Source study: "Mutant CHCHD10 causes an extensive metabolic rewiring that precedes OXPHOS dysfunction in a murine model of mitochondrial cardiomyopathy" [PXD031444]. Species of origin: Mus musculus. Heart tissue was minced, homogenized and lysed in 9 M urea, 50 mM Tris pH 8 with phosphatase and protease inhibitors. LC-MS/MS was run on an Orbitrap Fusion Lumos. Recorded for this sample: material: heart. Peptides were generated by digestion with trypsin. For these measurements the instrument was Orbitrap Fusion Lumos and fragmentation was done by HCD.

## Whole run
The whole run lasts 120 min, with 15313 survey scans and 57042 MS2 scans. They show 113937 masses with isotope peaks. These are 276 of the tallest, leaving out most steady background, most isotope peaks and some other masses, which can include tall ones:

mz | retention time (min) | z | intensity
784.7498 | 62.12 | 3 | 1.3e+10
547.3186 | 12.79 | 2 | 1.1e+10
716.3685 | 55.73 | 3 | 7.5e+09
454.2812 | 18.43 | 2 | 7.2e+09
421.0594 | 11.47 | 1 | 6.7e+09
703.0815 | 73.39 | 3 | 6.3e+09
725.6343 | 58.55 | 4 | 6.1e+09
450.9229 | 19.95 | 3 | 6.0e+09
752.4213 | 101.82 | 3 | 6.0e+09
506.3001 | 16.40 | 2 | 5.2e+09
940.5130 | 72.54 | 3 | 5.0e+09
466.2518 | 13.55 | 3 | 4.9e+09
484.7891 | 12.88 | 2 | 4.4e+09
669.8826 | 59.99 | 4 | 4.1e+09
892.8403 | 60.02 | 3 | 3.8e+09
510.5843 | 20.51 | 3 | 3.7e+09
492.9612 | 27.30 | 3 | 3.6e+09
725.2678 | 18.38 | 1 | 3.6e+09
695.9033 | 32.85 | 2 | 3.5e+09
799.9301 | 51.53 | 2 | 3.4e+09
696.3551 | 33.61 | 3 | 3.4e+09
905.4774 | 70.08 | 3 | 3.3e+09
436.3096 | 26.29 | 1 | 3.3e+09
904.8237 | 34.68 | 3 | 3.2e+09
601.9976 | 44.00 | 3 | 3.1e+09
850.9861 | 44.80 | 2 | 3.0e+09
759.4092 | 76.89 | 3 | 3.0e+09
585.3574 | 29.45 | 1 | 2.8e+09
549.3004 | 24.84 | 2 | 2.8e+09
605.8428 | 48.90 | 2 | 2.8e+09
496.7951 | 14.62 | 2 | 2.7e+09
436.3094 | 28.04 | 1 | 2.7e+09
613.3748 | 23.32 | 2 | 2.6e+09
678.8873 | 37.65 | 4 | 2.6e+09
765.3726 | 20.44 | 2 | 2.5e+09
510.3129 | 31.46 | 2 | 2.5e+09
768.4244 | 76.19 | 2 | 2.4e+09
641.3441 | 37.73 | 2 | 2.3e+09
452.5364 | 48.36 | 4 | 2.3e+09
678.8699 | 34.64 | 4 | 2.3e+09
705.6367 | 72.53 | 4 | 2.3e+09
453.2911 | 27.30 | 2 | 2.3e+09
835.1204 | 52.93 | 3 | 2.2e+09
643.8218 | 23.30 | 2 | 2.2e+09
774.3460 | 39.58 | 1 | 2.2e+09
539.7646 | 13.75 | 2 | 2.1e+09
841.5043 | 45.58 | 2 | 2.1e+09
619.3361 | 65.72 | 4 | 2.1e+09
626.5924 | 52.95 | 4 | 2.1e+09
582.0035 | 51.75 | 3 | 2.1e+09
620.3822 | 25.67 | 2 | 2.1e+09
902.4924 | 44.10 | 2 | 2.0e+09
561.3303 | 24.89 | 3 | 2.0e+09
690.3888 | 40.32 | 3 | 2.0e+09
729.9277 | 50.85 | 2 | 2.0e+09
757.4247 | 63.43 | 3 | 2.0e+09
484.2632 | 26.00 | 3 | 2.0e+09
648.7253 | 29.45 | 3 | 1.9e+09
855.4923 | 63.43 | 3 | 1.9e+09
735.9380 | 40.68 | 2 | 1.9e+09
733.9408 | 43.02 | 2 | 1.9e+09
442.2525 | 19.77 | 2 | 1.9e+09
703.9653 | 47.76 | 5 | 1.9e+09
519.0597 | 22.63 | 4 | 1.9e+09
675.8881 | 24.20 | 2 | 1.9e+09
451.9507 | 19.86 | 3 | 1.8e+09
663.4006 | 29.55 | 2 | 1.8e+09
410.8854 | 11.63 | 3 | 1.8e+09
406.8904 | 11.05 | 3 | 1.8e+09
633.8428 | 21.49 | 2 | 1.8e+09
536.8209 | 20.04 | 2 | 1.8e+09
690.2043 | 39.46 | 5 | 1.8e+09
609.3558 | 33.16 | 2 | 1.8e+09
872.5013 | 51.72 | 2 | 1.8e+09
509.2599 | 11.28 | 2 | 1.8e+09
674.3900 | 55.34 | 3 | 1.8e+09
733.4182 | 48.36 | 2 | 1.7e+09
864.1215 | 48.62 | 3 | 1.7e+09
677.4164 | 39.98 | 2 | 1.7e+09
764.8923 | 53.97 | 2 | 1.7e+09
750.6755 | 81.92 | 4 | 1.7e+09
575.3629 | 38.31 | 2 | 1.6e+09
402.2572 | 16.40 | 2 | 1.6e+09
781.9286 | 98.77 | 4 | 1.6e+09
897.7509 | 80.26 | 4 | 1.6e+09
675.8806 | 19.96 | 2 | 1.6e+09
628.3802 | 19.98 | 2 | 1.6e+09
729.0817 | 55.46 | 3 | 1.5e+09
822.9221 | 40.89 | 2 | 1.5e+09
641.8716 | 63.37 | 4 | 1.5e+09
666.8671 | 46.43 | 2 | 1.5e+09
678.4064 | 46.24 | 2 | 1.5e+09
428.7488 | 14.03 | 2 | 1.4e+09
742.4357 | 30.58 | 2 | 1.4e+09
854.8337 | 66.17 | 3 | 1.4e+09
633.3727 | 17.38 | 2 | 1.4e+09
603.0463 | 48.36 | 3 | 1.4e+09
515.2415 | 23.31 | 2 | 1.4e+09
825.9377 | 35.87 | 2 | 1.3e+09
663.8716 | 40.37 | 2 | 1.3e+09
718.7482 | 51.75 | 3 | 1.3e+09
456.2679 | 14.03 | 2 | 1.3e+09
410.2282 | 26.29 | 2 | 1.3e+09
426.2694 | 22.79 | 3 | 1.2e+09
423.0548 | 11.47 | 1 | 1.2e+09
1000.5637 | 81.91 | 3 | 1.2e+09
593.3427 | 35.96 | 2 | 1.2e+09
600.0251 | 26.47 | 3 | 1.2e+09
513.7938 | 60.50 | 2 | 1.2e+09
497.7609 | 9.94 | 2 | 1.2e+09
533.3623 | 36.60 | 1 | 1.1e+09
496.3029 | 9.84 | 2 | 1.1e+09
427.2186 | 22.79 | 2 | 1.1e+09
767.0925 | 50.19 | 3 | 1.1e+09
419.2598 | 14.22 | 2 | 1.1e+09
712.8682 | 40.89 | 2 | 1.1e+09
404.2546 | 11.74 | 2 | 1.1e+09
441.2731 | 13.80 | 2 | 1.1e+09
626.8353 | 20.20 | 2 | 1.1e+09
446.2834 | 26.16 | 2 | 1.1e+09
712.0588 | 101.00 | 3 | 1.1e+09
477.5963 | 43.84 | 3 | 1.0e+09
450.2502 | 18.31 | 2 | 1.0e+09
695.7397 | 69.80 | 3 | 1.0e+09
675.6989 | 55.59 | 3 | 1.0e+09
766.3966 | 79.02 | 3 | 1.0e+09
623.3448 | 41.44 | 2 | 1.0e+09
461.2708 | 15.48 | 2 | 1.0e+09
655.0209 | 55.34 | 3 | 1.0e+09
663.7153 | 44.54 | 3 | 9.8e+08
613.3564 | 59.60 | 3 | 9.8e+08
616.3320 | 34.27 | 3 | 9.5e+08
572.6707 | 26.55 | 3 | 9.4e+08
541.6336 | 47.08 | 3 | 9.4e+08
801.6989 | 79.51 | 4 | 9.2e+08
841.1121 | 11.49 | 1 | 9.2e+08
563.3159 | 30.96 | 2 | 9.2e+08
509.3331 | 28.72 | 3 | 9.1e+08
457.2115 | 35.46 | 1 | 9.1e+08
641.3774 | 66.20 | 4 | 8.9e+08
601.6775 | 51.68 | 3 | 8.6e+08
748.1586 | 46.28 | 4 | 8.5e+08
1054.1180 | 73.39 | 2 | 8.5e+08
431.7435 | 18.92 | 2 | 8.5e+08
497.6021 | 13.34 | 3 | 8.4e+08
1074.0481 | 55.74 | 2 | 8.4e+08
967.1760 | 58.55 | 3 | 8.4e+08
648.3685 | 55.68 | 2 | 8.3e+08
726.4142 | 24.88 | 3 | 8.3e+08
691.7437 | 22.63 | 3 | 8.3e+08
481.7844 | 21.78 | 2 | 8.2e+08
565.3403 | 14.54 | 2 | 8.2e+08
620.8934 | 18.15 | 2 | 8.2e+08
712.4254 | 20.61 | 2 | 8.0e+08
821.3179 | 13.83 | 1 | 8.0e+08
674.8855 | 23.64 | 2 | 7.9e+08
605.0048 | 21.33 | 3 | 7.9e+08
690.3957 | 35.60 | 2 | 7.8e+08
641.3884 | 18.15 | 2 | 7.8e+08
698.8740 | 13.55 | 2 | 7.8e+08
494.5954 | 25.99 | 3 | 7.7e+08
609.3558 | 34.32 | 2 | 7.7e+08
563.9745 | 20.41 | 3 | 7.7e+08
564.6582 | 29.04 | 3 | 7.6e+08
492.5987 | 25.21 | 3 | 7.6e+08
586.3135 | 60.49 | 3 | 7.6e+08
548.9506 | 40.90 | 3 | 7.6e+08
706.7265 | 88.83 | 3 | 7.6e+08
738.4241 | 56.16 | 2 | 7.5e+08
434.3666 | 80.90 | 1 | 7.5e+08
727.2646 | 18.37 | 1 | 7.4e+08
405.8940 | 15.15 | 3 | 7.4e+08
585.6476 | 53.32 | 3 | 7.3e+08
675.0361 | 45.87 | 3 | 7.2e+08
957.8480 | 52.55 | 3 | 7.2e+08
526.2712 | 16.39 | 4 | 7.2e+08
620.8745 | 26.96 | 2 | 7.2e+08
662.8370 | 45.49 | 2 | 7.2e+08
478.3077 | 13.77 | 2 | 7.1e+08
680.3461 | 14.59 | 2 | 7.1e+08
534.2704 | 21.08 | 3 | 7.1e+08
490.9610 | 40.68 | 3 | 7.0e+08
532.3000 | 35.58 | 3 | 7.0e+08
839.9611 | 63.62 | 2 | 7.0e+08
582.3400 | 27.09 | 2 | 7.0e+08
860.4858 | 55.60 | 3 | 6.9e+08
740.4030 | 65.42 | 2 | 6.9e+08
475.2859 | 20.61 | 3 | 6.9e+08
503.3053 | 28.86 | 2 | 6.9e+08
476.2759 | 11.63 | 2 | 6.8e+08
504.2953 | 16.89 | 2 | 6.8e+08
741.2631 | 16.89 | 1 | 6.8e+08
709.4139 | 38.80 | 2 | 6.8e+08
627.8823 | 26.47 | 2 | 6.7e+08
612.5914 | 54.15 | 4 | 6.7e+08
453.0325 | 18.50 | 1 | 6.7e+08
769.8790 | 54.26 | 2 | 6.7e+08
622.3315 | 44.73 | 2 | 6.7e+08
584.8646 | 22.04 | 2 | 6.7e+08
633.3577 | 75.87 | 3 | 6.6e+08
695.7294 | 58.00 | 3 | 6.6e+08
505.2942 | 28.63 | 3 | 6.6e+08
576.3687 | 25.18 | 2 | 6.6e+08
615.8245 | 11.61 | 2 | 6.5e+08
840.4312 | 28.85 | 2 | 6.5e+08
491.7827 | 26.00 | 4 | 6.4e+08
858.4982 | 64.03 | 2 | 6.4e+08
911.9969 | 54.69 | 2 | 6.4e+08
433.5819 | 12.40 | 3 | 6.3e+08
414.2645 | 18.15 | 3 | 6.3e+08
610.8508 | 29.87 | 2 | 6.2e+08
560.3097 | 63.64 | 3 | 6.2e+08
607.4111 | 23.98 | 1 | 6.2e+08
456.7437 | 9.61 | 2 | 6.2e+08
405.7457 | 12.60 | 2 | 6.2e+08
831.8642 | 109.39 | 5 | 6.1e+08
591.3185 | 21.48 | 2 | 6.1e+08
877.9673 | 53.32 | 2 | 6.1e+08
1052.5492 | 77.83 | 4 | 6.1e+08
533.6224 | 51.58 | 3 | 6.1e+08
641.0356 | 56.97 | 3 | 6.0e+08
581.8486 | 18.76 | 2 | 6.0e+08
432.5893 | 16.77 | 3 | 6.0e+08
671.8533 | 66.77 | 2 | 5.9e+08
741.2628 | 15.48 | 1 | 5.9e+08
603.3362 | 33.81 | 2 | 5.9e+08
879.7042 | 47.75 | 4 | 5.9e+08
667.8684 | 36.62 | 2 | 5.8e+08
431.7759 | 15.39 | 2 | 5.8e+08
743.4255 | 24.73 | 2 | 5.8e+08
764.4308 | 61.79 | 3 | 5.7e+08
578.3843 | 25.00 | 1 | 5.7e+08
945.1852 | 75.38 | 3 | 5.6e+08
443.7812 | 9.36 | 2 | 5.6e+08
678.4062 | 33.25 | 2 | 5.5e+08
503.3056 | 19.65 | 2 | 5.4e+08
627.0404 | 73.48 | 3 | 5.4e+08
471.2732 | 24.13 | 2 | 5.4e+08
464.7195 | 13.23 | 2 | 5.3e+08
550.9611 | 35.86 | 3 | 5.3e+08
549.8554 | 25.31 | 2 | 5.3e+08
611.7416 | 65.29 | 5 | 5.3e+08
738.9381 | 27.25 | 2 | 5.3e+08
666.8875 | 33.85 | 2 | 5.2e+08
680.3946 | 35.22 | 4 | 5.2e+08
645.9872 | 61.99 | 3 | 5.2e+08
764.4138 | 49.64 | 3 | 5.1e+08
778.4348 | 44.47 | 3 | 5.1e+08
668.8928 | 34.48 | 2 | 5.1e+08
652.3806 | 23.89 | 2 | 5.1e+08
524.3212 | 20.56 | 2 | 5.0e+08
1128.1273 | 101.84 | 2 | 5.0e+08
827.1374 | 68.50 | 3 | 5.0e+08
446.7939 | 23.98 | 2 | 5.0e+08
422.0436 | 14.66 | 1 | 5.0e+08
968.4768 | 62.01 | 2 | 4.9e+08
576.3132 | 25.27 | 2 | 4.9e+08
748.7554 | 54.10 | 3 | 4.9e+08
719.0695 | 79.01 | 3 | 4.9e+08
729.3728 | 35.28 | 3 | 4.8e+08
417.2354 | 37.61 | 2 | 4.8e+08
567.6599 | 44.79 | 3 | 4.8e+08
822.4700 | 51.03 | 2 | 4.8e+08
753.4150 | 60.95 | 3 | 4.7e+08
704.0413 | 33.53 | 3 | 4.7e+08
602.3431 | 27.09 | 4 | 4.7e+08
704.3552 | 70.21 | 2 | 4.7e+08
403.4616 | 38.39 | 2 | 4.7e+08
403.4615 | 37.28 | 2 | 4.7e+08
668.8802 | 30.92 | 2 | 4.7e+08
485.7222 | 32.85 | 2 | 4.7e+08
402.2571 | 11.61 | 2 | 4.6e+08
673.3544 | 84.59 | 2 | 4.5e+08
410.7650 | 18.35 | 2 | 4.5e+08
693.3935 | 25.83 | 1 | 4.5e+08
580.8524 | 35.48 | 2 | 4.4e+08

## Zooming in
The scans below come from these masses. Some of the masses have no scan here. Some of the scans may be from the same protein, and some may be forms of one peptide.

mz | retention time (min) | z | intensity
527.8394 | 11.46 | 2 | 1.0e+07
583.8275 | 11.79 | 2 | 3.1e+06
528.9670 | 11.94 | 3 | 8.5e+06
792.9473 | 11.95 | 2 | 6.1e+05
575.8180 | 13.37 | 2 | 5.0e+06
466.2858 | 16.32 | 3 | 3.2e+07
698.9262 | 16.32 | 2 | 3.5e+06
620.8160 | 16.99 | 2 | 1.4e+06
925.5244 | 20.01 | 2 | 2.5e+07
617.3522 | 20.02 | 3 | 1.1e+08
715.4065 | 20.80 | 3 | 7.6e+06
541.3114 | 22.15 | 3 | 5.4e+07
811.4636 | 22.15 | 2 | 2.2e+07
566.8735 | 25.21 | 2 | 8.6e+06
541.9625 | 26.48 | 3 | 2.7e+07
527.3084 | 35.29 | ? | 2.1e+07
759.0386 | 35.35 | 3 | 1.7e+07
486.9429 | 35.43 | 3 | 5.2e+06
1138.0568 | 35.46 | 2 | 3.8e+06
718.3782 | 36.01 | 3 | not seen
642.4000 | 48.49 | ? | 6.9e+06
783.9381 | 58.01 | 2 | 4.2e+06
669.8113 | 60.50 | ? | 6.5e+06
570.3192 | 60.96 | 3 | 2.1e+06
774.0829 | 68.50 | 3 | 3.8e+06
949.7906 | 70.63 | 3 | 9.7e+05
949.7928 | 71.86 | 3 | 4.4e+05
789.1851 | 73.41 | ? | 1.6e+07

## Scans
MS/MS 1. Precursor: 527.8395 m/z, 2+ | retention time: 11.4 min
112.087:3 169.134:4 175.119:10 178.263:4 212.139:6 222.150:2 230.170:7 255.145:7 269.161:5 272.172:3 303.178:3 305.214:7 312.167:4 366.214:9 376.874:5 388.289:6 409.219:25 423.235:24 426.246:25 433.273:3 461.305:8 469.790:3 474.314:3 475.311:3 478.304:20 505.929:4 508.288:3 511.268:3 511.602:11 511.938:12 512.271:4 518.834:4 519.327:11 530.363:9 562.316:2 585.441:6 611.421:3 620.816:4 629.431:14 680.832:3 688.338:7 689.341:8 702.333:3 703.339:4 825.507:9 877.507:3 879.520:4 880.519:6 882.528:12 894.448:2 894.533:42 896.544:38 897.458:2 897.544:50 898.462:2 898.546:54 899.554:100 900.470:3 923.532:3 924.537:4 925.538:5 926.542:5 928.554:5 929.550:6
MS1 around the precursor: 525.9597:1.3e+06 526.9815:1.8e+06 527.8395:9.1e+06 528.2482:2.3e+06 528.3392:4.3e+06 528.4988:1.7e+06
Sequences that fit:
1. VPK(tmtpro)PGPR (strong)
Source protein: NADH dehydrogenase [ubiquinone] flavoprotein 2, mitochondrial (Ndufv2, Q9D6J6)
What each peak is: 112.087 Imm-R-NH3; 169.134 a2; 175.119 y1; 255.145 y2-NH3; 272.172 y2; 305.214 cleaved tag; 312.167 y3-NH3; 409.219 y4-NH3; 426.246 y4; 469.790 y6-NH3 2+; 478.304 y6 2+; 518.834 prec-H2O 2+; 519.327 prec-NH3 2+; 611.421 b3-H2O; 629.431 b3

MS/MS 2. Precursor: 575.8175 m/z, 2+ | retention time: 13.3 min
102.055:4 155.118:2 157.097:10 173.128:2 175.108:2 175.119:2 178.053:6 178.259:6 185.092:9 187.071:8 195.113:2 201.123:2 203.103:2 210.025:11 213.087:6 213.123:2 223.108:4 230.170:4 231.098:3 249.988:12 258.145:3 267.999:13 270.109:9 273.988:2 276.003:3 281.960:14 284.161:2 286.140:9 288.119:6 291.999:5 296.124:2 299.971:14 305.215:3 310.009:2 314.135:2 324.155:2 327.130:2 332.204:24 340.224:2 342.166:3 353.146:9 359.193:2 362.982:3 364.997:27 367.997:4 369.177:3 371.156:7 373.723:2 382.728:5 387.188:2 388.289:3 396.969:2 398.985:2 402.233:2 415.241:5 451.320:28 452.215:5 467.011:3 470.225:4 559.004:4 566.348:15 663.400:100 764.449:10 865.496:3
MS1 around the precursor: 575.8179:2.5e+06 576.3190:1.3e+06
Sequences that fit:
1. VGETTPDK(tmtpro) (very strong)
Source protein: NADH dehydrogenase [ubiquinone] flavoprotein 2, mitochondrial (Ndufv2, Q9D6J6)
What each peak is: 102.055 Imm-E; 157.097 b2; 175.108 TT-CO internal; 185.092 PD-CO internal; 187.071 GE internal; 203.103 TT internal; 213.087 PD internal; 231.098 ET internal; 258.145 a3; 270.109 GET-H2O internal; 286.140 b3; 288.119 GET internal; 296.124 TPD-H2O internal; 305.215 cleaved tag; 314.135 TPD internal; 359.193 a4; 369.177 b4-H2O; 373.723 y4-H2O 2+; 382.728 y4 2+; 387.188 b4; 451.320 y1; 470.225 b5-H2O; 566.348 y2; 663.400 y3; 764.449 y4; 865.496 y5

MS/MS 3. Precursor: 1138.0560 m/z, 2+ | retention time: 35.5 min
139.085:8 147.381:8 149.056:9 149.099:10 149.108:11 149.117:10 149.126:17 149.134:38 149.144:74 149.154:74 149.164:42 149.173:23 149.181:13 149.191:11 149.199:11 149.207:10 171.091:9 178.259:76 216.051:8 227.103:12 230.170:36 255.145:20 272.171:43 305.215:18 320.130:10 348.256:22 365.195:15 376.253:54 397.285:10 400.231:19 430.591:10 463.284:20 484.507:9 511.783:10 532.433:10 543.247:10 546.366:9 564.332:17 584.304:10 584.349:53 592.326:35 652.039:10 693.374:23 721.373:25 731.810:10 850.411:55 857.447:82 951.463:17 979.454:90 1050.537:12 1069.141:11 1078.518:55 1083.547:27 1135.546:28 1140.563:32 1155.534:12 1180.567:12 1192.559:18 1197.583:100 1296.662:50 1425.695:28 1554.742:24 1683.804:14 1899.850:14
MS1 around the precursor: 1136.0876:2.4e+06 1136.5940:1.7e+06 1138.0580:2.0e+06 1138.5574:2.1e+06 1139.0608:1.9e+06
Sequences that fit:
1. (tmtpro)-ASEQ(deam)EEVGGPEGSEALQPR (very strong)
Source protein: Nucleolar protein 3 (Nol3, Q9D1X0)
What each peak is: 227.103 PE internal; 255.145 y2-NH3; 272.171 y2; 305.215 cleaved tag; 348.256 a1; 376.253 b1; 400.231 y3; 463.284 b2; 564.332 a3; 584.349 y5; 592.326 b3; 693.374 a4; 721.373 b4; 850.411 b5; 857.447 y8; 951.463 a6; 979.454 b6; 1078.518 b7; 1083.547 y10; 1135.546 b8; 1140.563 y11; 1180.567 y12-NH3; 1192.559 b9; 1197.583 y12; 1296.662 y13; 1425.695 y14; 1554.742 y15; 1683.804 y16; 1899.850 y18

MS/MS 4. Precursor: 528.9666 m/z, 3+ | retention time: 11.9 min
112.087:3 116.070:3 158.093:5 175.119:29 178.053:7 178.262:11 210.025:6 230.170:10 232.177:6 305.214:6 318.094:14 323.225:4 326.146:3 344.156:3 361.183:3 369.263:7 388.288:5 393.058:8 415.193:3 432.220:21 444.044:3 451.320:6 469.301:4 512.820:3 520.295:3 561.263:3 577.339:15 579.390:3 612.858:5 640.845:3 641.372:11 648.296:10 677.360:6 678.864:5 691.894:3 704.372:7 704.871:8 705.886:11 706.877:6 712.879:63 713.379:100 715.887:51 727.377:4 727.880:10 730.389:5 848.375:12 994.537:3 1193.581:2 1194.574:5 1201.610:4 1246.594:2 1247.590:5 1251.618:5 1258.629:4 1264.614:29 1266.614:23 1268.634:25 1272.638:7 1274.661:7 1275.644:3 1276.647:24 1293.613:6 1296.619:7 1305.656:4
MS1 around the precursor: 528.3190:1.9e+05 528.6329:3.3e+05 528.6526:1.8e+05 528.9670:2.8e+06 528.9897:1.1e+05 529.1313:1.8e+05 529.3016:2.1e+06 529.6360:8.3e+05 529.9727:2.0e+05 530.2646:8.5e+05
Sequences that fit:
1. (tmtpro)-K(tmtpro)AESEAGER (very strong)
Source protein: Sorbin and SH3 domain containing 1 (Sorbs1, A0A5F8MPJ2)
What each peak is: 112.087 Imm-R-NH3; 158.093 y1-NH3; 175.119 y1; 305.214 cleaved tag; 344.156 y3-NH3; 361.183 y3; 369.263 b1 2+; 415.193 y4-NH3; 432.220 y4; 469.301 b3 2+; 512.820 b4 2+; 561.263 y5; 577.339 b5 2+; 612.858 b6 2+; 641.372 b7 2+; 648.296 y6; 705.886 b8 2+; 848.375 y8

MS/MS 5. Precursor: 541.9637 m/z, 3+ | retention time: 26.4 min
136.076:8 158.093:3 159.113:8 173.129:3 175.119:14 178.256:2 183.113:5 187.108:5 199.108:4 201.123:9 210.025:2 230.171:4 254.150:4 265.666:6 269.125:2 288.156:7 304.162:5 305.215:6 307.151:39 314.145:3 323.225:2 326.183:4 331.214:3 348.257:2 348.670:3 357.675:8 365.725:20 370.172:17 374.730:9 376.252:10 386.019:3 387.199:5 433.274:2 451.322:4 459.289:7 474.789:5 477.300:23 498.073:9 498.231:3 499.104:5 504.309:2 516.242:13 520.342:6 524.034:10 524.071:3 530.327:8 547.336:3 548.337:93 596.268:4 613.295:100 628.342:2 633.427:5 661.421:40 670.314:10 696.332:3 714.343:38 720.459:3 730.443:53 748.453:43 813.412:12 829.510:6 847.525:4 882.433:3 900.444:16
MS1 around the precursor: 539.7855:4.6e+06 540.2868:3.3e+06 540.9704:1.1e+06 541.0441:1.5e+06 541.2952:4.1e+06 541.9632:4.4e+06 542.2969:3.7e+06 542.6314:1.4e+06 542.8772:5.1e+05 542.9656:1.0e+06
Sequences that fit: not identified

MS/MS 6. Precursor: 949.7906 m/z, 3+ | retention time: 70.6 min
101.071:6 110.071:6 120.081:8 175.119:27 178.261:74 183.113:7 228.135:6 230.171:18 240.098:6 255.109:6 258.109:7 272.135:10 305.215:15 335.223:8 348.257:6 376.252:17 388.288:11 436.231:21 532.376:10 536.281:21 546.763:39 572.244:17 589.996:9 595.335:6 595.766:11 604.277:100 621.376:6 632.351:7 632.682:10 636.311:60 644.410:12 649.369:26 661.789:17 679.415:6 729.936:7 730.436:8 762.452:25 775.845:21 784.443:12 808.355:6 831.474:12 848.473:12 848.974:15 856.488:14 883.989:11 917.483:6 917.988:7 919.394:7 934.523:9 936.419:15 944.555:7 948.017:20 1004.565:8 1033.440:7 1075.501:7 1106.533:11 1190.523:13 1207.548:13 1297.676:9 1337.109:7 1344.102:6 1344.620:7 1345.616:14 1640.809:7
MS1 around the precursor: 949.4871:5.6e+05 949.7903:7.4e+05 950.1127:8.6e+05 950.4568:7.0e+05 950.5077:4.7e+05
Sequences that fit:
1. (tmtpro)-AC(cam)LISLGYDVEN(deam)DRQGDAEFNR (very strong)
Source protein: Alpha-actinin-4 (Actn4, P57780)
What each peak is: 101.071 Imm-Q; 120.081 Imm-F; 175.119 y1; 272.135 y2-NH3; 305.215 cleaved tag; 348.257 a1; 376.252 b1; 436.231 y3; 536.281 b2; 546.763 y9 2+; 595.766 y10-NH3 2+; 604.277 y10 2+; 621.376 a3; 636.311 y5; 649.369 b3; 661.789 y11 2+; 762.452 b4; 775.845 y13 2+; 808.355 y7; 831.474 b5-H2O; 919.394 y8-NH3; 936.419 y8; 944.555 b6-H2O; 1075.501 y9-NH3; 1106.533 b17 2+; 1190.523 y10-NH3; 1207.548 y10; 1297.676 b9; 1640.809 b12

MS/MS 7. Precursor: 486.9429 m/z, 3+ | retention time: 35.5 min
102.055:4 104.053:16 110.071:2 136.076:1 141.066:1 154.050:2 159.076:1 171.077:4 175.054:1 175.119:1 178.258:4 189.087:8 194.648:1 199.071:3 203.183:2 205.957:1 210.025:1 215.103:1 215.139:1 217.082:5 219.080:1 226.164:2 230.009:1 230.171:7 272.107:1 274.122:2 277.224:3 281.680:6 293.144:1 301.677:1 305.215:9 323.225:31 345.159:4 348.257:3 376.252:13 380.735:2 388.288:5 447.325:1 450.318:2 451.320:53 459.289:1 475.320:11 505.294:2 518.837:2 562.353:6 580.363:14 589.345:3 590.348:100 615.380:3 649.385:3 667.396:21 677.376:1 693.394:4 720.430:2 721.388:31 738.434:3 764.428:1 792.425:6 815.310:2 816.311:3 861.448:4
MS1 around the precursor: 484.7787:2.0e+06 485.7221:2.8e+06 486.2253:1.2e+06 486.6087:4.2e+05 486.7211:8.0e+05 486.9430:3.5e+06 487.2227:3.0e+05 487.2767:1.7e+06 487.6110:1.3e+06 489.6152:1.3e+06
Sequences that fit:
1. (tmtpro)-AVDMASEK(tmtpro) (very strong)
Source protein: SAP domain-containing ribonucleoprotein (Sarnp, Q9D1J3)
What each peak is: 102.055 Imm-E; 104.053 Imm-M; 141.066 AS-H2O internal; 159.076 AS internal; 189.087 SE-CO internal; 199.071 SE-H2O internal; 215.103 VD internal; 217.082 SE internal; 226.164 y1 2+; 281.680 y2-H2O 2+; 305.215 cleaved tag; 348.257 a1; 376.252 b1; 447.325 a2; 451.320 y1; 475.320 b2; 562.353 a3; 580.363 y2; 590.348 b3; 649.385 y3-H2O; 667.396 y3; 693.394 a4; 721.388 b4; 738.434 y4; 764.428 a5; 792.425 b5; 861.448 b6-H2O

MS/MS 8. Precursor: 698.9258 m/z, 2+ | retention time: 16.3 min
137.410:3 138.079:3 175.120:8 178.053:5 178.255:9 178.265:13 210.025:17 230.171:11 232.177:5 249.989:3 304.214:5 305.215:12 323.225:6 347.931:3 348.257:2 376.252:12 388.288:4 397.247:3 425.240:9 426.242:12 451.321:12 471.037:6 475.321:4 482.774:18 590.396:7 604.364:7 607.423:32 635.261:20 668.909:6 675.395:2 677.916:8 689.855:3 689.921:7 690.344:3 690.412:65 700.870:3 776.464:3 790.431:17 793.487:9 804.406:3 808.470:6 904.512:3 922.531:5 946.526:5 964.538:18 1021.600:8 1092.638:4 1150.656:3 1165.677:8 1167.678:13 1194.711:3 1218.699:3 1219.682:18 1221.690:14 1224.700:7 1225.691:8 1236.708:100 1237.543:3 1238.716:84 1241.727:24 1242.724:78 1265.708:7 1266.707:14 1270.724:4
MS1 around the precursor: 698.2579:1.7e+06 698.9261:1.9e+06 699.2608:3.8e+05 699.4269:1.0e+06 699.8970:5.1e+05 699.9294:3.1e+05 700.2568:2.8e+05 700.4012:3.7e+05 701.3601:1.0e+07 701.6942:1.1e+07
Sequences that fit:
1. (tmtpro)-AVEADRK(tmtpro) (very strong)
Source protein: Sorbin and SH3 domain containing 1 (Sorbs1, A0A5F8MPJ2)
What each peak is: 305.215 cleaved tag; 348.257 a1; 376.252 b1; 397.247 y4 2+; 451.321 y1; 475.321 b2; 590.396 y2-NH3; 604.364 b3; 607.423 y2; 675.395 b4; 689.921 prec-H2O 2+; 690.412 prec-NH3 2+; 776.464 y4-NH3; 790.431 b5; 793.487 y4; 904.512 y5-H2O; 922.531 y5; 946.526 b6; 1021.600 y6

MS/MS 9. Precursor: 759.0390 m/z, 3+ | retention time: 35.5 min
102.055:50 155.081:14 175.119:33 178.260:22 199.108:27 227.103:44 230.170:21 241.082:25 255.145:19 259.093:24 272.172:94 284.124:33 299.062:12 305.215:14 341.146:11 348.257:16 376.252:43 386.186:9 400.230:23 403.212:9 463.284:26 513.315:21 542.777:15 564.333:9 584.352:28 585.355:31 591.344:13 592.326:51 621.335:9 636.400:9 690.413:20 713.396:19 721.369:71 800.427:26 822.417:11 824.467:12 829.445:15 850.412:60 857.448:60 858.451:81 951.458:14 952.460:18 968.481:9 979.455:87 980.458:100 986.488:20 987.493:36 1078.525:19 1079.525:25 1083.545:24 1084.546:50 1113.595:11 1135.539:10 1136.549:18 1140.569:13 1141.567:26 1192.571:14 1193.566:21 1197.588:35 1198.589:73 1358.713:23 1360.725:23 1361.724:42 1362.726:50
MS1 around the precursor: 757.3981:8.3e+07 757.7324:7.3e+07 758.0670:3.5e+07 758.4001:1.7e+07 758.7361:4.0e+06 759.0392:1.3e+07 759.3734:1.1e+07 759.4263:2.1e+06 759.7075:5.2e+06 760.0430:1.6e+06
The same neutral mass as scan 3, in a different charge state and at about the same time. The peaks in common include scan 3's b9, y2, y3, y5, y8, y10, y11 and y12.
Sequences that fit:
1. (tmtpro)-ASEQ(deam)EEVGGPEGSEALQPR (very strong)
Source protein: Nucleolar protein 3 (Nol3, Q9D1X0)
What each peak is: 102.055 Imm-E; 155.081 GP internal; 175.119 y1; 199.108 PE-CO internal; 227.103 PE internal; 241.082 EQ(deam)-H2O internal; 255.145 y2-NH3; 259.093 EQ(deam) internal; 272.172 y2; 284.124 GPE internal; 305.215 cleaved tag; 341.146 GGPE internal; 348.257 a1; 376.252 b1; 400.230 y3; 463.284 b2; 513.315 y4; 564.333 a3; 584.352 y5; 592.326 b3; 713.396 y6; 721.369 b4; 800.427 y7; 822.417 a5; 850.412 b5; 857.448 y8; 951.458 a6; 968.481 y9-H2O; 979.455 b6; 980.458 b6 isotope; 986.488 y9; 1078.525 b7; 1079.525 b7 isotope; 1083.545 y10; 1135.539 b8; 1140.569 y11; 1192.571 b9; 1197.588 y12

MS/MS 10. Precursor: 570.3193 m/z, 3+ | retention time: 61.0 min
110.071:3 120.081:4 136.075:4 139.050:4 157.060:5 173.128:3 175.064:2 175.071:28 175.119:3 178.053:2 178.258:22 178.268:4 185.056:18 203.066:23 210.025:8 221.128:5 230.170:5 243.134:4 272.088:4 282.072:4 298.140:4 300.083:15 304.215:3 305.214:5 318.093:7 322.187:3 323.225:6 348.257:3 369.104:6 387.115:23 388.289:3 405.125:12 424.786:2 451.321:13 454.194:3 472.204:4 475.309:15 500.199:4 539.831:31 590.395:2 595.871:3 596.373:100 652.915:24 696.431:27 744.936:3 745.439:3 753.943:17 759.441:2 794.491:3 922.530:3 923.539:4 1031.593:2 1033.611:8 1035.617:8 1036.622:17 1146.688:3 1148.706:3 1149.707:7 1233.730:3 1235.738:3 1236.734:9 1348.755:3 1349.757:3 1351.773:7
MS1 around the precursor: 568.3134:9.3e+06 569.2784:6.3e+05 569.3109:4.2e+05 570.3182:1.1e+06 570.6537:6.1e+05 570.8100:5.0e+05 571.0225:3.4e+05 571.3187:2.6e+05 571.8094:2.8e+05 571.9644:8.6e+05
Sequences that fit:
1. DSDSILETLQRK(tmtpro) (very strong)
Source protein: NADH dehydrogenase [ubiquinone] flavoprotein 2, mitochondrial (Ndufv2, Q9D6J6)
What each peak is: 175.071 a2; 185.056 b2-H2O; 203.066 b2; 243.134 LE internal; 300.083 b3-H2O; 304.215 y2 2+; 305.214 cleaved tag; 318.093 b3; 387.115 b4-H2O; 405.125 b4; 424.786 y4 2+; 451.321 y1; 475.309 y5 2+; 500.199 b5-H2O; 539.831 y6 2+; 590.395 y2-NH3; 596.373 y7 2+; 652.915 y8 2+; 696.431 y9 2+; 744.936 y10-H2O 2+; 745.439 y10-H2O 2+ isotope; 753.943 y10 2+

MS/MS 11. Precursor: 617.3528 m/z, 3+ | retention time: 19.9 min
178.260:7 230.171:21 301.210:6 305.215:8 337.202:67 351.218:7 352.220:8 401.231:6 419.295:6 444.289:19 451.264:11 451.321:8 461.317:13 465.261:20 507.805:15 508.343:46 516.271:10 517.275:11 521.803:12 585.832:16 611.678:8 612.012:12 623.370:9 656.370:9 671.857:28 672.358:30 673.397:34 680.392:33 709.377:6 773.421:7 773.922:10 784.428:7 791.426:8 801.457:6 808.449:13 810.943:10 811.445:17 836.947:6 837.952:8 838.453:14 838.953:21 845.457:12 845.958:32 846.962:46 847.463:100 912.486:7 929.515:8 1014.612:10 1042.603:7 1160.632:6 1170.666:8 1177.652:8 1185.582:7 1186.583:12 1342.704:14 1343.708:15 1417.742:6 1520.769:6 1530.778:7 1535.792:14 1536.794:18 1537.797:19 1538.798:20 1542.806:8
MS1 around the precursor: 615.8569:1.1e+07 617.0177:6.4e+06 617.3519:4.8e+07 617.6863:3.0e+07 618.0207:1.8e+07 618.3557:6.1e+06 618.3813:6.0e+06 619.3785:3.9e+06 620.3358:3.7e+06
Sequences that fit:
1. (tmtpro)-RPDQQLQGDGK(tmtpro) (very strong)
Source protein: SERPINE1 mRNA-binding protein 1 (Serbp1, Q9CY58)
What each peak is: 305.215 cleaved tag; 337.202 b3 2+; 401.231 b4 2+; 451.321 y1; 461.317 b1; 465.261 b5 2+; 508.343 y2; 521.803 b6 2+; 585.832 b7 2+; 611.678 prec-NH3 3+; 612.012 prec-NH3 3+ isotope; 623.370 y3; 656.370 b3-NH3; 671.857 b9 2+; 672.358 b9 2+ isotope; 673.397 b3; 680.392 y4; 784.428 b4-NH3; 791.426 y5-NH3; 801.457 b4; 808.449 y5; 912.486 b5-NH3; 929.515 b5; 1042.603 b6; 1160.632 y8-NH3; 1170.666 b7; 1177.652 y8; 1342.704 b9; 1343.708 b9 isotope

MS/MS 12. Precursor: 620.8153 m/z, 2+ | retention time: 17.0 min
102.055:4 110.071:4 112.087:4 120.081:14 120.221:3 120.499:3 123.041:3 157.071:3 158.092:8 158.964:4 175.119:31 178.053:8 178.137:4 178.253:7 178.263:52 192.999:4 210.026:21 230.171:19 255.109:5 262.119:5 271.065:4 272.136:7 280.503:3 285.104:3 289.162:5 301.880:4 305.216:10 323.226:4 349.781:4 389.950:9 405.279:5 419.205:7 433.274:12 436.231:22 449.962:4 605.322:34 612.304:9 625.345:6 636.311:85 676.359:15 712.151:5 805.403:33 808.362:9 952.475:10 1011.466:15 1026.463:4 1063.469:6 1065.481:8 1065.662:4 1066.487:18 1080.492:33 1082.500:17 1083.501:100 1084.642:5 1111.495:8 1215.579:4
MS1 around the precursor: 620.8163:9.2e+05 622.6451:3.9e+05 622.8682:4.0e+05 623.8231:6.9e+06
Relative to scan 6, the neutral mass is about 1606.73 Da lighter. Shared peaks include that scan's y1, y3, y5 and y7.
Sequences that fit:
1. (tmtpro)-QGDAEFNR (very strong)
Source protein: Alpha-actinin-4 (Actn4, P57780)
What each peak is: 102.055 Imm-E; 112.087 Imm-R-NH3; 120.081 Imm-F; 158.092 y1-NH3; 175.119 y1; 262.119 FN internal; 272.136 y2-NH3; 289.162 y2; 305.216 cleaved tag; 405.279 a1; 419.205 y3-NH3; 433.274 b1; 436.231 y3; 605.322 b3; 612.304 prec-NH3 2+; 636.311 y5; 676.359 b4; 805.403 b5; 808.362 y7; 952.475 b6

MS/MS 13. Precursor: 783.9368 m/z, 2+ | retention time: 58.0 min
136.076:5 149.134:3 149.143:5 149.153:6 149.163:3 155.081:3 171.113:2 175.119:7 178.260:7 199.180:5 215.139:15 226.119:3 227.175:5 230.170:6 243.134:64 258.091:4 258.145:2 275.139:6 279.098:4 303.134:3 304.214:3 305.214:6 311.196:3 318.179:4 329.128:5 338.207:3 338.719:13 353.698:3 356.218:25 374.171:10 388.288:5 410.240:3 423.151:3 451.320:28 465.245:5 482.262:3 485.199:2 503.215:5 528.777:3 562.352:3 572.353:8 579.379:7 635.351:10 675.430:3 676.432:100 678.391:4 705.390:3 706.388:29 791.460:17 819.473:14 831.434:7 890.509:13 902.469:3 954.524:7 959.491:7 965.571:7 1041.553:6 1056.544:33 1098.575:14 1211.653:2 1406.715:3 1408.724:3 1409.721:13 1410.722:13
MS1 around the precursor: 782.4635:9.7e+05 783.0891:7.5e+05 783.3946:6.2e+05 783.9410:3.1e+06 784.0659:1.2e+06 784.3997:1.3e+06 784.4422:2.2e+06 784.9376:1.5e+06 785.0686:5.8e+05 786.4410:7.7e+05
Sequences that fit:
1. IELLGSYDPQK(tmtpro) (very strong)
Source protein: Isoform 2 of Low molecular weight phosphotyrosine protein phosphatase (Acp1, Q9D358-2) (or a close relative)
What each peak is: 136.076 Imm-Y; 171.113 LG internal; 199.180 LL-CO internal; 215.139 a2; 226.119 PQ internal; 227.175 LL internal; 243.134 b2; 258.145 LGS internal; 279.098 YD internal; 305.214 cleaved tag; 338.207 b3-H2O; 356.218 b3; 423.151 GSYD internal; 451.320 y1; 562.352 y2-NH3; 579.379 y2; 676.432 y3; 791.460 y4; 954.524 y5; 1041.553 y6; 1098.575 y7; 1211.653 y8

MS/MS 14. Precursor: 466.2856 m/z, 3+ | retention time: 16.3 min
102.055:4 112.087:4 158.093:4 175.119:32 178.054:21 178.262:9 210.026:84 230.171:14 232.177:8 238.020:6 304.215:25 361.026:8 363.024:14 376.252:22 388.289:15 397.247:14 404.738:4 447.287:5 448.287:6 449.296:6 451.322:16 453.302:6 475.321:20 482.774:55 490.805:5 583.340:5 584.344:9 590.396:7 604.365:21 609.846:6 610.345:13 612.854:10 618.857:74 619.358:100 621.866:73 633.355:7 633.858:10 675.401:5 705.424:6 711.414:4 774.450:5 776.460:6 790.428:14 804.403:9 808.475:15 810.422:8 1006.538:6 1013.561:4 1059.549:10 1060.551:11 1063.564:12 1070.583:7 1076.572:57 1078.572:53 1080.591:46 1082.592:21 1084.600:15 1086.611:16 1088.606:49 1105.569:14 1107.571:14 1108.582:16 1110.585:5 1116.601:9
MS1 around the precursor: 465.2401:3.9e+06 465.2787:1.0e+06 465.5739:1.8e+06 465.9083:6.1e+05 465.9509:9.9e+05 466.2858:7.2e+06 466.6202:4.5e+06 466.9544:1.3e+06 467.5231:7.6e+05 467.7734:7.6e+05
The same neutral mass as scan 8, at another charge and at about the same time. The peaks in common include that scan's b1, b2, b3, b4, b5, y1 and y4 2+.
Sequences that fit:
1. (tmtpro)-AVEADRK(tmtpro) (strong)
Source protein: Sorbin and SH3 domain containing 1 (Sorbs1, A0A5F8MPJ2)
What each peak is: 102.055 Imm-E; 112.087 Imm-R-NH3; 304.215 y2 2+; 376.252 b1; 397.247 y4 2+; 451.322 y1; 475.321 b2; 590.396 y2-NH3; 604.365 b3; 675.401 b4; 705.424 y3-NH3; 776.460 y4-NH3; 790.428 b5

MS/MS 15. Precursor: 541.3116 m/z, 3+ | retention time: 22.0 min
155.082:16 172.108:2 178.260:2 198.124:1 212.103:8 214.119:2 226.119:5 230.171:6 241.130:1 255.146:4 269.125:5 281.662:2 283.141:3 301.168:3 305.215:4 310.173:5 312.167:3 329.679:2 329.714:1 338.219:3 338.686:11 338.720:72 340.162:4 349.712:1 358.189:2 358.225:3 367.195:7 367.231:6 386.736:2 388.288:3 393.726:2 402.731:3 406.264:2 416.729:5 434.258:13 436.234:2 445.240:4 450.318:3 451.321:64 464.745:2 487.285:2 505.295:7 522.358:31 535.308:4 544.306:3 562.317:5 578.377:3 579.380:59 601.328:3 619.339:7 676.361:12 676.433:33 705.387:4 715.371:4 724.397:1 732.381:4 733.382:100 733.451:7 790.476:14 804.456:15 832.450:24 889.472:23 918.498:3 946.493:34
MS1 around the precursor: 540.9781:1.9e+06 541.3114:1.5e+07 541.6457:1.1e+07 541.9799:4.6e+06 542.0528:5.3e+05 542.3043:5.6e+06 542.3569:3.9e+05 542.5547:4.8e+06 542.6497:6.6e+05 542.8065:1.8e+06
Sequences that fit:
1. (tmtpro)-EAGGGGVGGPGAK(tmtpro) (very strong)
Source protein: SERPINE1 mRNA-binding protein 1 (Serbp1, Q9CY58)
What each peak is: 155.082 GP internal; 212.103 GGP internal; 214.119 GGV internal; 226.119 PGA internal; 269.125 GGPG internal; 283.141 GPGA internal; 305.215 cleaved tag; 338.720 y4 2+; 367.231 y5 2+; 406.264 a1; 434.258 b1; 451.321 y1; 487.285 b2-H2O; 505.295 b2; 522.358 y2; 535.308 prec-H2O 3+; 544.306 b3-H2O; 562.317 b3; 579.380 y3; 601.328 b4-H2O; 619.339 b4; 676.361 b5; 676.433 y4; 705.387 a6; 715.371 b6-H2O; 733.382 b6; 733.451 y5; 790.476 y6; 804.456 a7; 832.450 b7; 889.472 b8; 918.498 a9; 946.493 b9

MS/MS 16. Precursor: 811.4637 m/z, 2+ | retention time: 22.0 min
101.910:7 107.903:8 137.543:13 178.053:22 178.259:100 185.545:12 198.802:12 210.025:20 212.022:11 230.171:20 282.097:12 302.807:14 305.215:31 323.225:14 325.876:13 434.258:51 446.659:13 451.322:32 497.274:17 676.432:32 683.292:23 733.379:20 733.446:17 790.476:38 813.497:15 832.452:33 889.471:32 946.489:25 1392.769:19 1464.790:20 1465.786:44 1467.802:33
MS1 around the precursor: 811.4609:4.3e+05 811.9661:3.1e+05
Same neutral mass as scan 15, at another charge and at about the same time. The peaks in common include scan 15's b6, b7, b8, b9, y1, y4, y5 and y6.
Sequences that fit:
1. (tmtpro)-EAGGGGVGGPGAK(tmtpro) (very strong)
Source protein: SERPINE1 mRNA-binding protein 1 (Serbp1, Q9CY58)
What each peak is: 305.215 cleaved tag; 434.258 b1; 451.322 y1; 676.432 y4; 733.379 b6; 733.446 y5; 790.476 y6; 832.452 b7; 889.471 b8; 946.489 b9

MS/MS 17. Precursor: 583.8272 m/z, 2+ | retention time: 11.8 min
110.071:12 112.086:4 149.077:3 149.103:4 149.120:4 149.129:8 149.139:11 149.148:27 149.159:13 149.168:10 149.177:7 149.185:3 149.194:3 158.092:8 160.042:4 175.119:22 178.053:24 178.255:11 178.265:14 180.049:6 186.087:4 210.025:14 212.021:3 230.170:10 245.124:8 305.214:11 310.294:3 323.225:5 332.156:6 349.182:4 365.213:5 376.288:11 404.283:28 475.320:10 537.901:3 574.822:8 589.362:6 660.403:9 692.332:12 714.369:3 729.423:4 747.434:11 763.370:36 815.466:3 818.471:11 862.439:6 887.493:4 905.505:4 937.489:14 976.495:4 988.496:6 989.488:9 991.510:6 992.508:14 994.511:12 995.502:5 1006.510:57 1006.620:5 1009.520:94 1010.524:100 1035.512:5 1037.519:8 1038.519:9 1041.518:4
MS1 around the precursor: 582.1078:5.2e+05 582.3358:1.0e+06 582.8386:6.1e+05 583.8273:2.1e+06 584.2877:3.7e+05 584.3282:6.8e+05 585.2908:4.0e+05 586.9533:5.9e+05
Sequences that fit:
1. (tmtpro)-VAGGASASSR (very strong)
Source protein: Phosphatidylinositol-3-phosphate phosphatase MTMR1 (Mtmr1, Q9Z2C4)
What each peak is: 112.086 Imm-R-NH3; 158.092 y1-NH3; 175.119 y1; 186.087 AGG internal; 245.124 y2-NH3; 305.214 cleaved tag; 332.156 y3-NH3; 349.182 y3; 376.288 a1; 404.283 b1; 475.320 b2; 574.822 prec-H2O 2+; 589.362 b4; 660.403 b5; 692.332 y8; 729.423 b6-H2O; 747.434 b6; 763.370 y9; 818.471 b7; 887.493 b8-H2O; 905.505 b8

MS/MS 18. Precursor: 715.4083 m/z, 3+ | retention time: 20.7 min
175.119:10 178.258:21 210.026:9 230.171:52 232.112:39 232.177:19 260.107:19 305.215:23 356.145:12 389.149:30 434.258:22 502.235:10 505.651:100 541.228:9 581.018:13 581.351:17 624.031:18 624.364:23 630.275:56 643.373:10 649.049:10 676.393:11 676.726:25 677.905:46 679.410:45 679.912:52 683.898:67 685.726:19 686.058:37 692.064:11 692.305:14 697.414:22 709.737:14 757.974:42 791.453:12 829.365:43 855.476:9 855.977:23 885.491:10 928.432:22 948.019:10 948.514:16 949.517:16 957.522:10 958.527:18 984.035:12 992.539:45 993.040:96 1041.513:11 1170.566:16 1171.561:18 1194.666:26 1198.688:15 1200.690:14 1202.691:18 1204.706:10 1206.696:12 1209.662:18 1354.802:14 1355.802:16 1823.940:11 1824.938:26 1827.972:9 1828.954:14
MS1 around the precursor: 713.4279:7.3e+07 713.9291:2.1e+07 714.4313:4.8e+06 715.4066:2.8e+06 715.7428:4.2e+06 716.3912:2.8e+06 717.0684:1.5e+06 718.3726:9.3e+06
Sequences that fit:
1. (tmtpro)-ETK(tmtpro)K(tmtpro)DPEEGQA (weak)
Source protein: Alpha-1-acid glycoprotein 2 (Orm2, P07361) (or a close relative), if the peptide is right
What each peak is: 305.215 cleaved tag; 434.258 b1; 630.275 y6; 709.737 prec-NH3 3+; 757.974 b5 2+; 855.977 y10 2+

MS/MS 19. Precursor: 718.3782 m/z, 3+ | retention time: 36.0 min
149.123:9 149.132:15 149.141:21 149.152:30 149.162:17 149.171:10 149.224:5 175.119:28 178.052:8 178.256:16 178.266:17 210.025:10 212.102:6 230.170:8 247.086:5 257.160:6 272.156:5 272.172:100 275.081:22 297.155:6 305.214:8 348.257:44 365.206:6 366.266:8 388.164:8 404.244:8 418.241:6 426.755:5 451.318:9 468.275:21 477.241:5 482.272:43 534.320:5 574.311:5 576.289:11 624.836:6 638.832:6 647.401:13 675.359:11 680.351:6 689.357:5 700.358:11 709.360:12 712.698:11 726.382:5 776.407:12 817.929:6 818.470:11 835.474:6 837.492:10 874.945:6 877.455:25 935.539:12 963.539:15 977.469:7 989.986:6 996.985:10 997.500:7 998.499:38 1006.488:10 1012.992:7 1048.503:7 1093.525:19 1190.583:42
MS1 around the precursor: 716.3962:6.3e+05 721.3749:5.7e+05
Sequences that fit:
1. (tmtpro)-RMTAAQPSETTVGNMVR (very strong)
Source protein: Translation initiation factor eIF2B subunit beta (Eif2b2, Q99LD9)
What each peak is: 175.119 y1; 257.160 y2-NH3; 297.155 AQP internal; 305.214 cleaved tag; 418.241 b5 2+; 482.272 b6 2+; 574.311 b8 2+; 576.289 y5; 638.832 b9 2+; 675.359 y6; 680.351 b10-H2O 2+; 689.357 b10 2+; 712.698 prec-NH3 3+; 776.407 y7; 817.929 b13 2+; 835.474 b5; 874.945 b14 2+; 877.455 y8; 935.539 a6; 963.539 b6; 1006.488 y9; 1093.525 y10; 1190.583 y11

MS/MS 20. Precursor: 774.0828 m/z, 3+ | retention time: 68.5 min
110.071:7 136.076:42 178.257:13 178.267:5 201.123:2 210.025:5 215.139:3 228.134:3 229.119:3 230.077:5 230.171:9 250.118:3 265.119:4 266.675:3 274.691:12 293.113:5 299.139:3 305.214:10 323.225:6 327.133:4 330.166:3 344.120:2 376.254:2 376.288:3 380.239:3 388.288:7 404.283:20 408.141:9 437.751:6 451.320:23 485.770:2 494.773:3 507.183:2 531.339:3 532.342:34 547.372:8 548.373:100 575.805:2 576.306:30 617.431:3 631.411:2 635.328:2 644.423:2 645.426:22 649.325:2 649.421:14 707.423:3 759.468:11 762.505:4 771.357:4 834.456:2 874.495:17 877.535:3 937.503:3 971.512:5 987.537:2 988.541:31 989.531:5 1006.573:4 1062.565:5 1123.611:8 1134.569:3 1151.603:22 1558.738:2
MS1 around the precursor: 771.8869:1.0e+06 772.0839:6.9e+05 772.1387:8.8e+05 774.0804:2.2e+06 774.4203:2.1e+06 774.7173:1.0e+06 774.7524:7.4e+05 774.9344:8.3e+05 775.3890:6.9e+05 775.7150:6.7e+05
Sequences that fit:
1. (tmtpro)-VQINDNYYEDLTPK(tmtpro) (very strong)
Source protein: NADH dehydrogenase [ubiquinone] flavoprotein 2, mitochondrial (Ndufv2, Q9D6J6)
What each peak is: 136.076 Imm-Y; 201.123 DL-CO internal; 215.139 LT internal; 228.134 IN internal; 229.119 DL internal; 230.077 ND internal; 265.119 YE-CO internal; 274.691 y2 2+; 293.113 YE internal; 299.139 YY-CO internal; 305.214 cleaved tag; 327.133 YY internal; 330.166 DLT internal; 344.120 NDN internal; 376.288 a1; 404.283 b1; 408.141 YED internal; 451.320 y1; 507.183 NDNY internal; 532.342 b2; 548.373 y2; 617.431 a3; 631.411 y3-H2O; 645.426 b3; 649.421 y3; 759.468 b4; 762.505 y4; 874.495 b5; 877.535 y5; 971.512 b6-NH3; 988.541 b6; 1006.573 y6; 1123.611 a7; 1134.569 b7-NH3; 1151.603 b7; 1558.738 b10

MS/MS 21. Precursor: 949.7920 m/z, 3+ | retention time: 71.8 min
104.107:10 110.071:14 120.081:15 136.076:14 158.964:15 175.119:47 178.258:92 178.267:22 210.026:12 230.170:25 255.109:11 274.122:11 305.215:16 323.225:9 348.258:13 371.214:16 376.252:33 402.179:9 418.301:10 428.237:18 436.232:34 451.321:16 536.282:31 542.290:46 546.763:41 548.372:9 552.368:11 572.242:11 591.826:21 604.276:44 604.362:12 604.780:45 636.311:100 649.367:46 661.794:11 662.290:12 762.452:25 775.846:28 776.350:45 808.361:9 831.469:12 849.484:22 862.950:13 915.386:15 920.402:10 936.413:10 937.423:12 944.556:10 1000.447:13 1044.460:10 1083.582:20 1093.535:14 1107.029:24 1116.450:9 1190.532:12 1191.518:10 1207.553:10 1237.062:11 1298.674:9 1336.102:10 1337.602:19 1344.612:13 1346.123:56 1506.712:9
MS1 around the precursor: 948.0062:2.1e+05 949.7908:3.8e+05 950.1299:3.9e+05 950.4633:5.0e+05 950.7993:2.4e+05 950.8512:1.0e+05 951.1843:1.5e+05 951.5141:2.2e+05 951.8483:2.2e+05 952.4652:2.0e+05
The same precursor as scan 6. Recurring here: that scan's y5, y7, y8, y9 2+, y10, y10 2+, y11 2+ and y13 2+.
Sequences that fit:
1. (tmtpro)-AC(cam)LISLGYDVEN(deam)DRQGDAEFNR (strong)
Source protein: Alpha-actinin-4 (Actn4, P57780)
What each peak is: 120.081 Imm-F; 136.076 Imm-Y; 175.119 y1; 274.122 C(cam)L internal; 305.215 cleaved tag; 348.258 a1; 376.252 b1; 436.232 y3; 536.282 b2; 546.763 y9 2+; 604.276 y10 2+; 604.780 y10 2+ isotope; 636.311 y5; 649.367 b3; 661.794 y11 2+; 662.290 y11 2+ isotope; 762.452 b4; 775.846 y13 2+; 776.350 y13 2+ isotope; 808.361 y7; 831.469 b5-H2O; 849.484 b5; 936.413 y8; 937.423 y8 isotope; 944.556 b6-H2O; 1207.553 y10

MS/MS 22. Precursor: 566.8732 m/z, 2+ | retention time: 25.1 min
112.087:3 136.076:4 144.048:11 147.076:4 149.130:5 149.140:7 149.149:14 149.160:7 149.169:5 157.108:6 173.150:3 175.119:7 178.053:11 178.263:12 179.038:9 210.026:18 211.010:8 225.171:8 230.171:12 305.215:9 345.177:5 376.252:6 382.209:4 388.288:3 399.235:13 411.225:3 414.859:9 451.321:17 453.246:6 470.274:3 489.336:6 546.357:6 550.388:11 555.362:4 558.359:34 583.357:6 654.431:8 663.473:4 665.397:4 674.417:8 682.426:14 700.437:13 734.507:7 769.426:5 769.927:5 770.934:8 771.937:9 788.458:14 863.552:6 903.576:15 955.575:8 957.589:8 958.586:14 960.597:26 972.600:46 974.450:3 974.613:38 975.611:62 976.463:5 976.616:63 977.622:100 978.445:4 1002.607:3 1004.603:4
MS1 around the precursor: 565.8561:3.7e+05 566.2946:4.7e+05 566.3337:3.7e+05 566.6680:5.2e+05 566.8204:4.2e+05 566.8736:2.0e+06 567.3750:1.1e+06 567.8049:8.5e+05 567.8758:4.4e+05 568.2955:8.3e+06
Sequences that fit:
1. RIEAIVK(tmtpro) (very strong)
Source protein: NADH dehydrogenase [ubiquinone] flavoprotein 2, mitochondrial (Ndufv2, Q9D6J6)
What each peak is: 112.087 Imm-R-NH3; 305.215 cleaved tag; 382.209 b3-NH3; 399.235 b3; 451.321 y1; 453.246 b4-NH3; 470.274 b4; 550.388 y2; 555.362 a5; 558.359 prec-NH3 2+; 583.357 b5; 654.431 a6; 663.473 y3; 665.397 b6-NH3; 682.426 b6; 734.507 y4; 863.552 y5

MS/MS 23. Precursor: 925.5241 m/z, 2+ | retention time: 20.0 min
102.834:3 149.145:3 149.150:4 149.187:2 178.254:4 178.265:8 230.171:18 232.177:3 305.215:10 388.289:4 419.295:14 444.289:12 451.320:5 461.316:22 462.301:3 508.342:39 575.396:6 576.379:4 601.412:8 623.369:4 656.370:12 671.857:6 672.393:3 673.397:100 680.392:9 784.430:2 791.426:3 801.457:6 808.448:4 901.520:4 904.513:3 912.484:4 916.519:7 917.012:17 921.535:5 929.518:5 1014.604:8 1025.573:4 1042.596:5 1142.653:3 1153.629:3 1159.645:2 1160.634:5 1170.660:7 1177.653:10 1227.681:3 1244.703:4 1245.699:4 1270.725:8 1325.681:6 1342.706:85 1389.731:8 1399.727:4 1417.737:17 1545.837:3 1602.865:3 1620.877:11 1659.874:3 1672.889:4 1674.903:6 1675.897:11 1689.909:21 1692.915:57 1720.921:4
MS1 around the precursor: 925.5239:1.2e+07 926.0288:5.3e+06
The same neutral mass as scan 11, in a different charge state and at about the same time. Shared peaks include that scan's b9, b9 2+, y1, y2, y3, y4, y5 and y8.
Sequences that fit:
1. (tmtpro)-RPDQQLQGDGK(tmtpro) (very strong)
Source protein: SERPINE1 mRNA-binding protein 1 (Serbp1, Q9CY58)
What each peak is: 305.215 cleaved tag; 451.320 y1; 461.316 b1; 508.342 y2; 623.369 y3; 656.370 b3-NH3; 671.857 b9 2+; 673.397 b3; 680.392 y4; 784.430 b4-NH3; 791.426 y5-NH3; 801.457 b4; 808.448 y5; 901.520 a5; 904.513 y6-NH3; 912.484 b5-NH3; 916.519 prec-H2O 2+; 917.012 prec-NH3 2+; 921.535 y6; 929.518 b5; 1014.604 a6; 1025.573 b6-NH3; 1042.596 b6; 1153.629 b7-NH3; 1159.645 y8-H2O; 1160.634 y8-NH3; 1170.660 b7; 1177.653 y8; 1227.681 b8; 1325.681 b9-NH3; 1342.706 b9; 1389.731 y10; 1399.727 b10

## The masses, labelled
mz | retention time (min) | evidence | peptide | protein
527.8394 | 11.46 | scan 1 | VPK(tmtpro)PGPR | Ndufv2
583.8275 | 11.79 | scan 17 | (tmtpro)-VAGGASASSR | Mtmr1
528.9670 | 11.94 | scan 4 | (tmtpro)-K(tmtpro)AESEAGER | Sorbs1
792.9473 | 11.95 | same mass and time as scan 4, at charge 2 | (tmtpro)-K(tmtpro)AESEAGER | Sorbs1
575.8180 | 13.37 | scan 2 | VGETTPDK(tmtpro) | Ndufv2
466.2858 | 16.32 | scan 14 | (tmtpro)-AVEADRK(tmtpro) | Sorbs1
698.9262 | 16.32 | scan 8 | (tmtpro)-AVEADRK(tmtpro) | Sorbs1
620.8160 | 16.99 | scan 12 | (tmtpro)-QGDAEFNR | Actn4
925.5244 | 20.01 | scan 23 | (tmtpro)-RPDQQLQGDGK(tmtpro) | Serbp1
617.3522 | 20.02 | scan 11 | (tmtpro)-RPDQQLQGDGK(tmtpro) | Serbp1
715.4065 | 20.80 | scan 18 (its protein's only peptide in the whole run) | (tmtpro)-ETK(tmtpro)K(tmtpro)DPEEGQA (uncertain) | Orm2 (or a close relative), if the peptide is right (rests on one peptide)
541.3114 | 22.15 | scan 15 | (tmtpro)-EAGGGGVGGPGAK(tmtpro) | Serbp1
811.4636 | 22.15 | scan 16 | (tmtpro)-EAGGGGVGGPGAK(tmtpro) | Serbp1
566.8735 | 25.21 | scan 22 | RIEAIVK(tmtpro) | Ndufv2
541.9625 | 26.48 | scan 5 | unknown | -
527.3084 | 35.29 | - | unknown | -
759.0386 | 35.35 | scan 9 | (tmtpro)-ASEQ(deam)EEVGGPEGSEALQPR | Nol3
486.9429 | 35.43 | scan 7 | (tmtpro)-AVDMASEK(tmtpro) | Sarnp
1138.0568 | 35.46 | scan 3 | (tmtpro)-ASEQ(deam)EEVGGPEGSEALQPR | Nol3
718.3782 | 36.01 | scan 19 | (tmtpro)-RMTAAQPSETTVGNMVR | Eif2b2
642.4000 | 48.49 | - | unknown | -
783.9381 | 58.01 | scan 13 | IELLGSYDPQK(tmtpro) | Acp1 (or a close relative)
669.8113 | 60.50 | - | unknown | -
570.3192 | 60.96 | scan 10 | DSDSILETLQRK(tmtpro) | Ndufv2
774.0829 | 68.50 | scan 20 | (tmtpro)-VQINDNYYEDLTPK(tmtpro) | Ndufv2
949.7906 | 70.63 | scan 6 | (tmtpro)-AC(cam)LISLGYDVEN(deam)DRQGDAEFNR | Actn4
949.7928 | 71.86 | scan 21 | (tmtpro)-AC(cam)LISLGYDVEN(deam)DRQGDAEFNR | Actn4
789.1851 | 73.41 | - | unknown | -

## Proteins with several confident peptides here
- Scans 1, 2, 10, 20 and 22: 5 peptides of NADH dehydrogenase [ubiquinone] flavoprotein 2, mitochondrial (Ndufv2, Q9D6J6). These scans cover residues 61-67, 143-154, 159-166, 185-198 and 212-218 of its 248 residues.
- Scans 4, 8 and 14: 2 peptides of Sorbin and SH3 domain containing 1 (Sorbs1, A0A5F8MPJ2). These scans cover residues 1028-1036 and 1096-1102 of its 1189 residues.
- Scans 6, 12 and 21: 2 peptides of Alpha-actinin-4 (Actn4, P57780). These scans cover residues 793-814 of its 912 residues.
- Scans 11, 15, 16 and 23: 2 peptides of SERPINE1 mRNA-binding protein 1 (Serbp1, Q9CY58). These scans cover residues 40-52 and 112-122 of its 407 residues.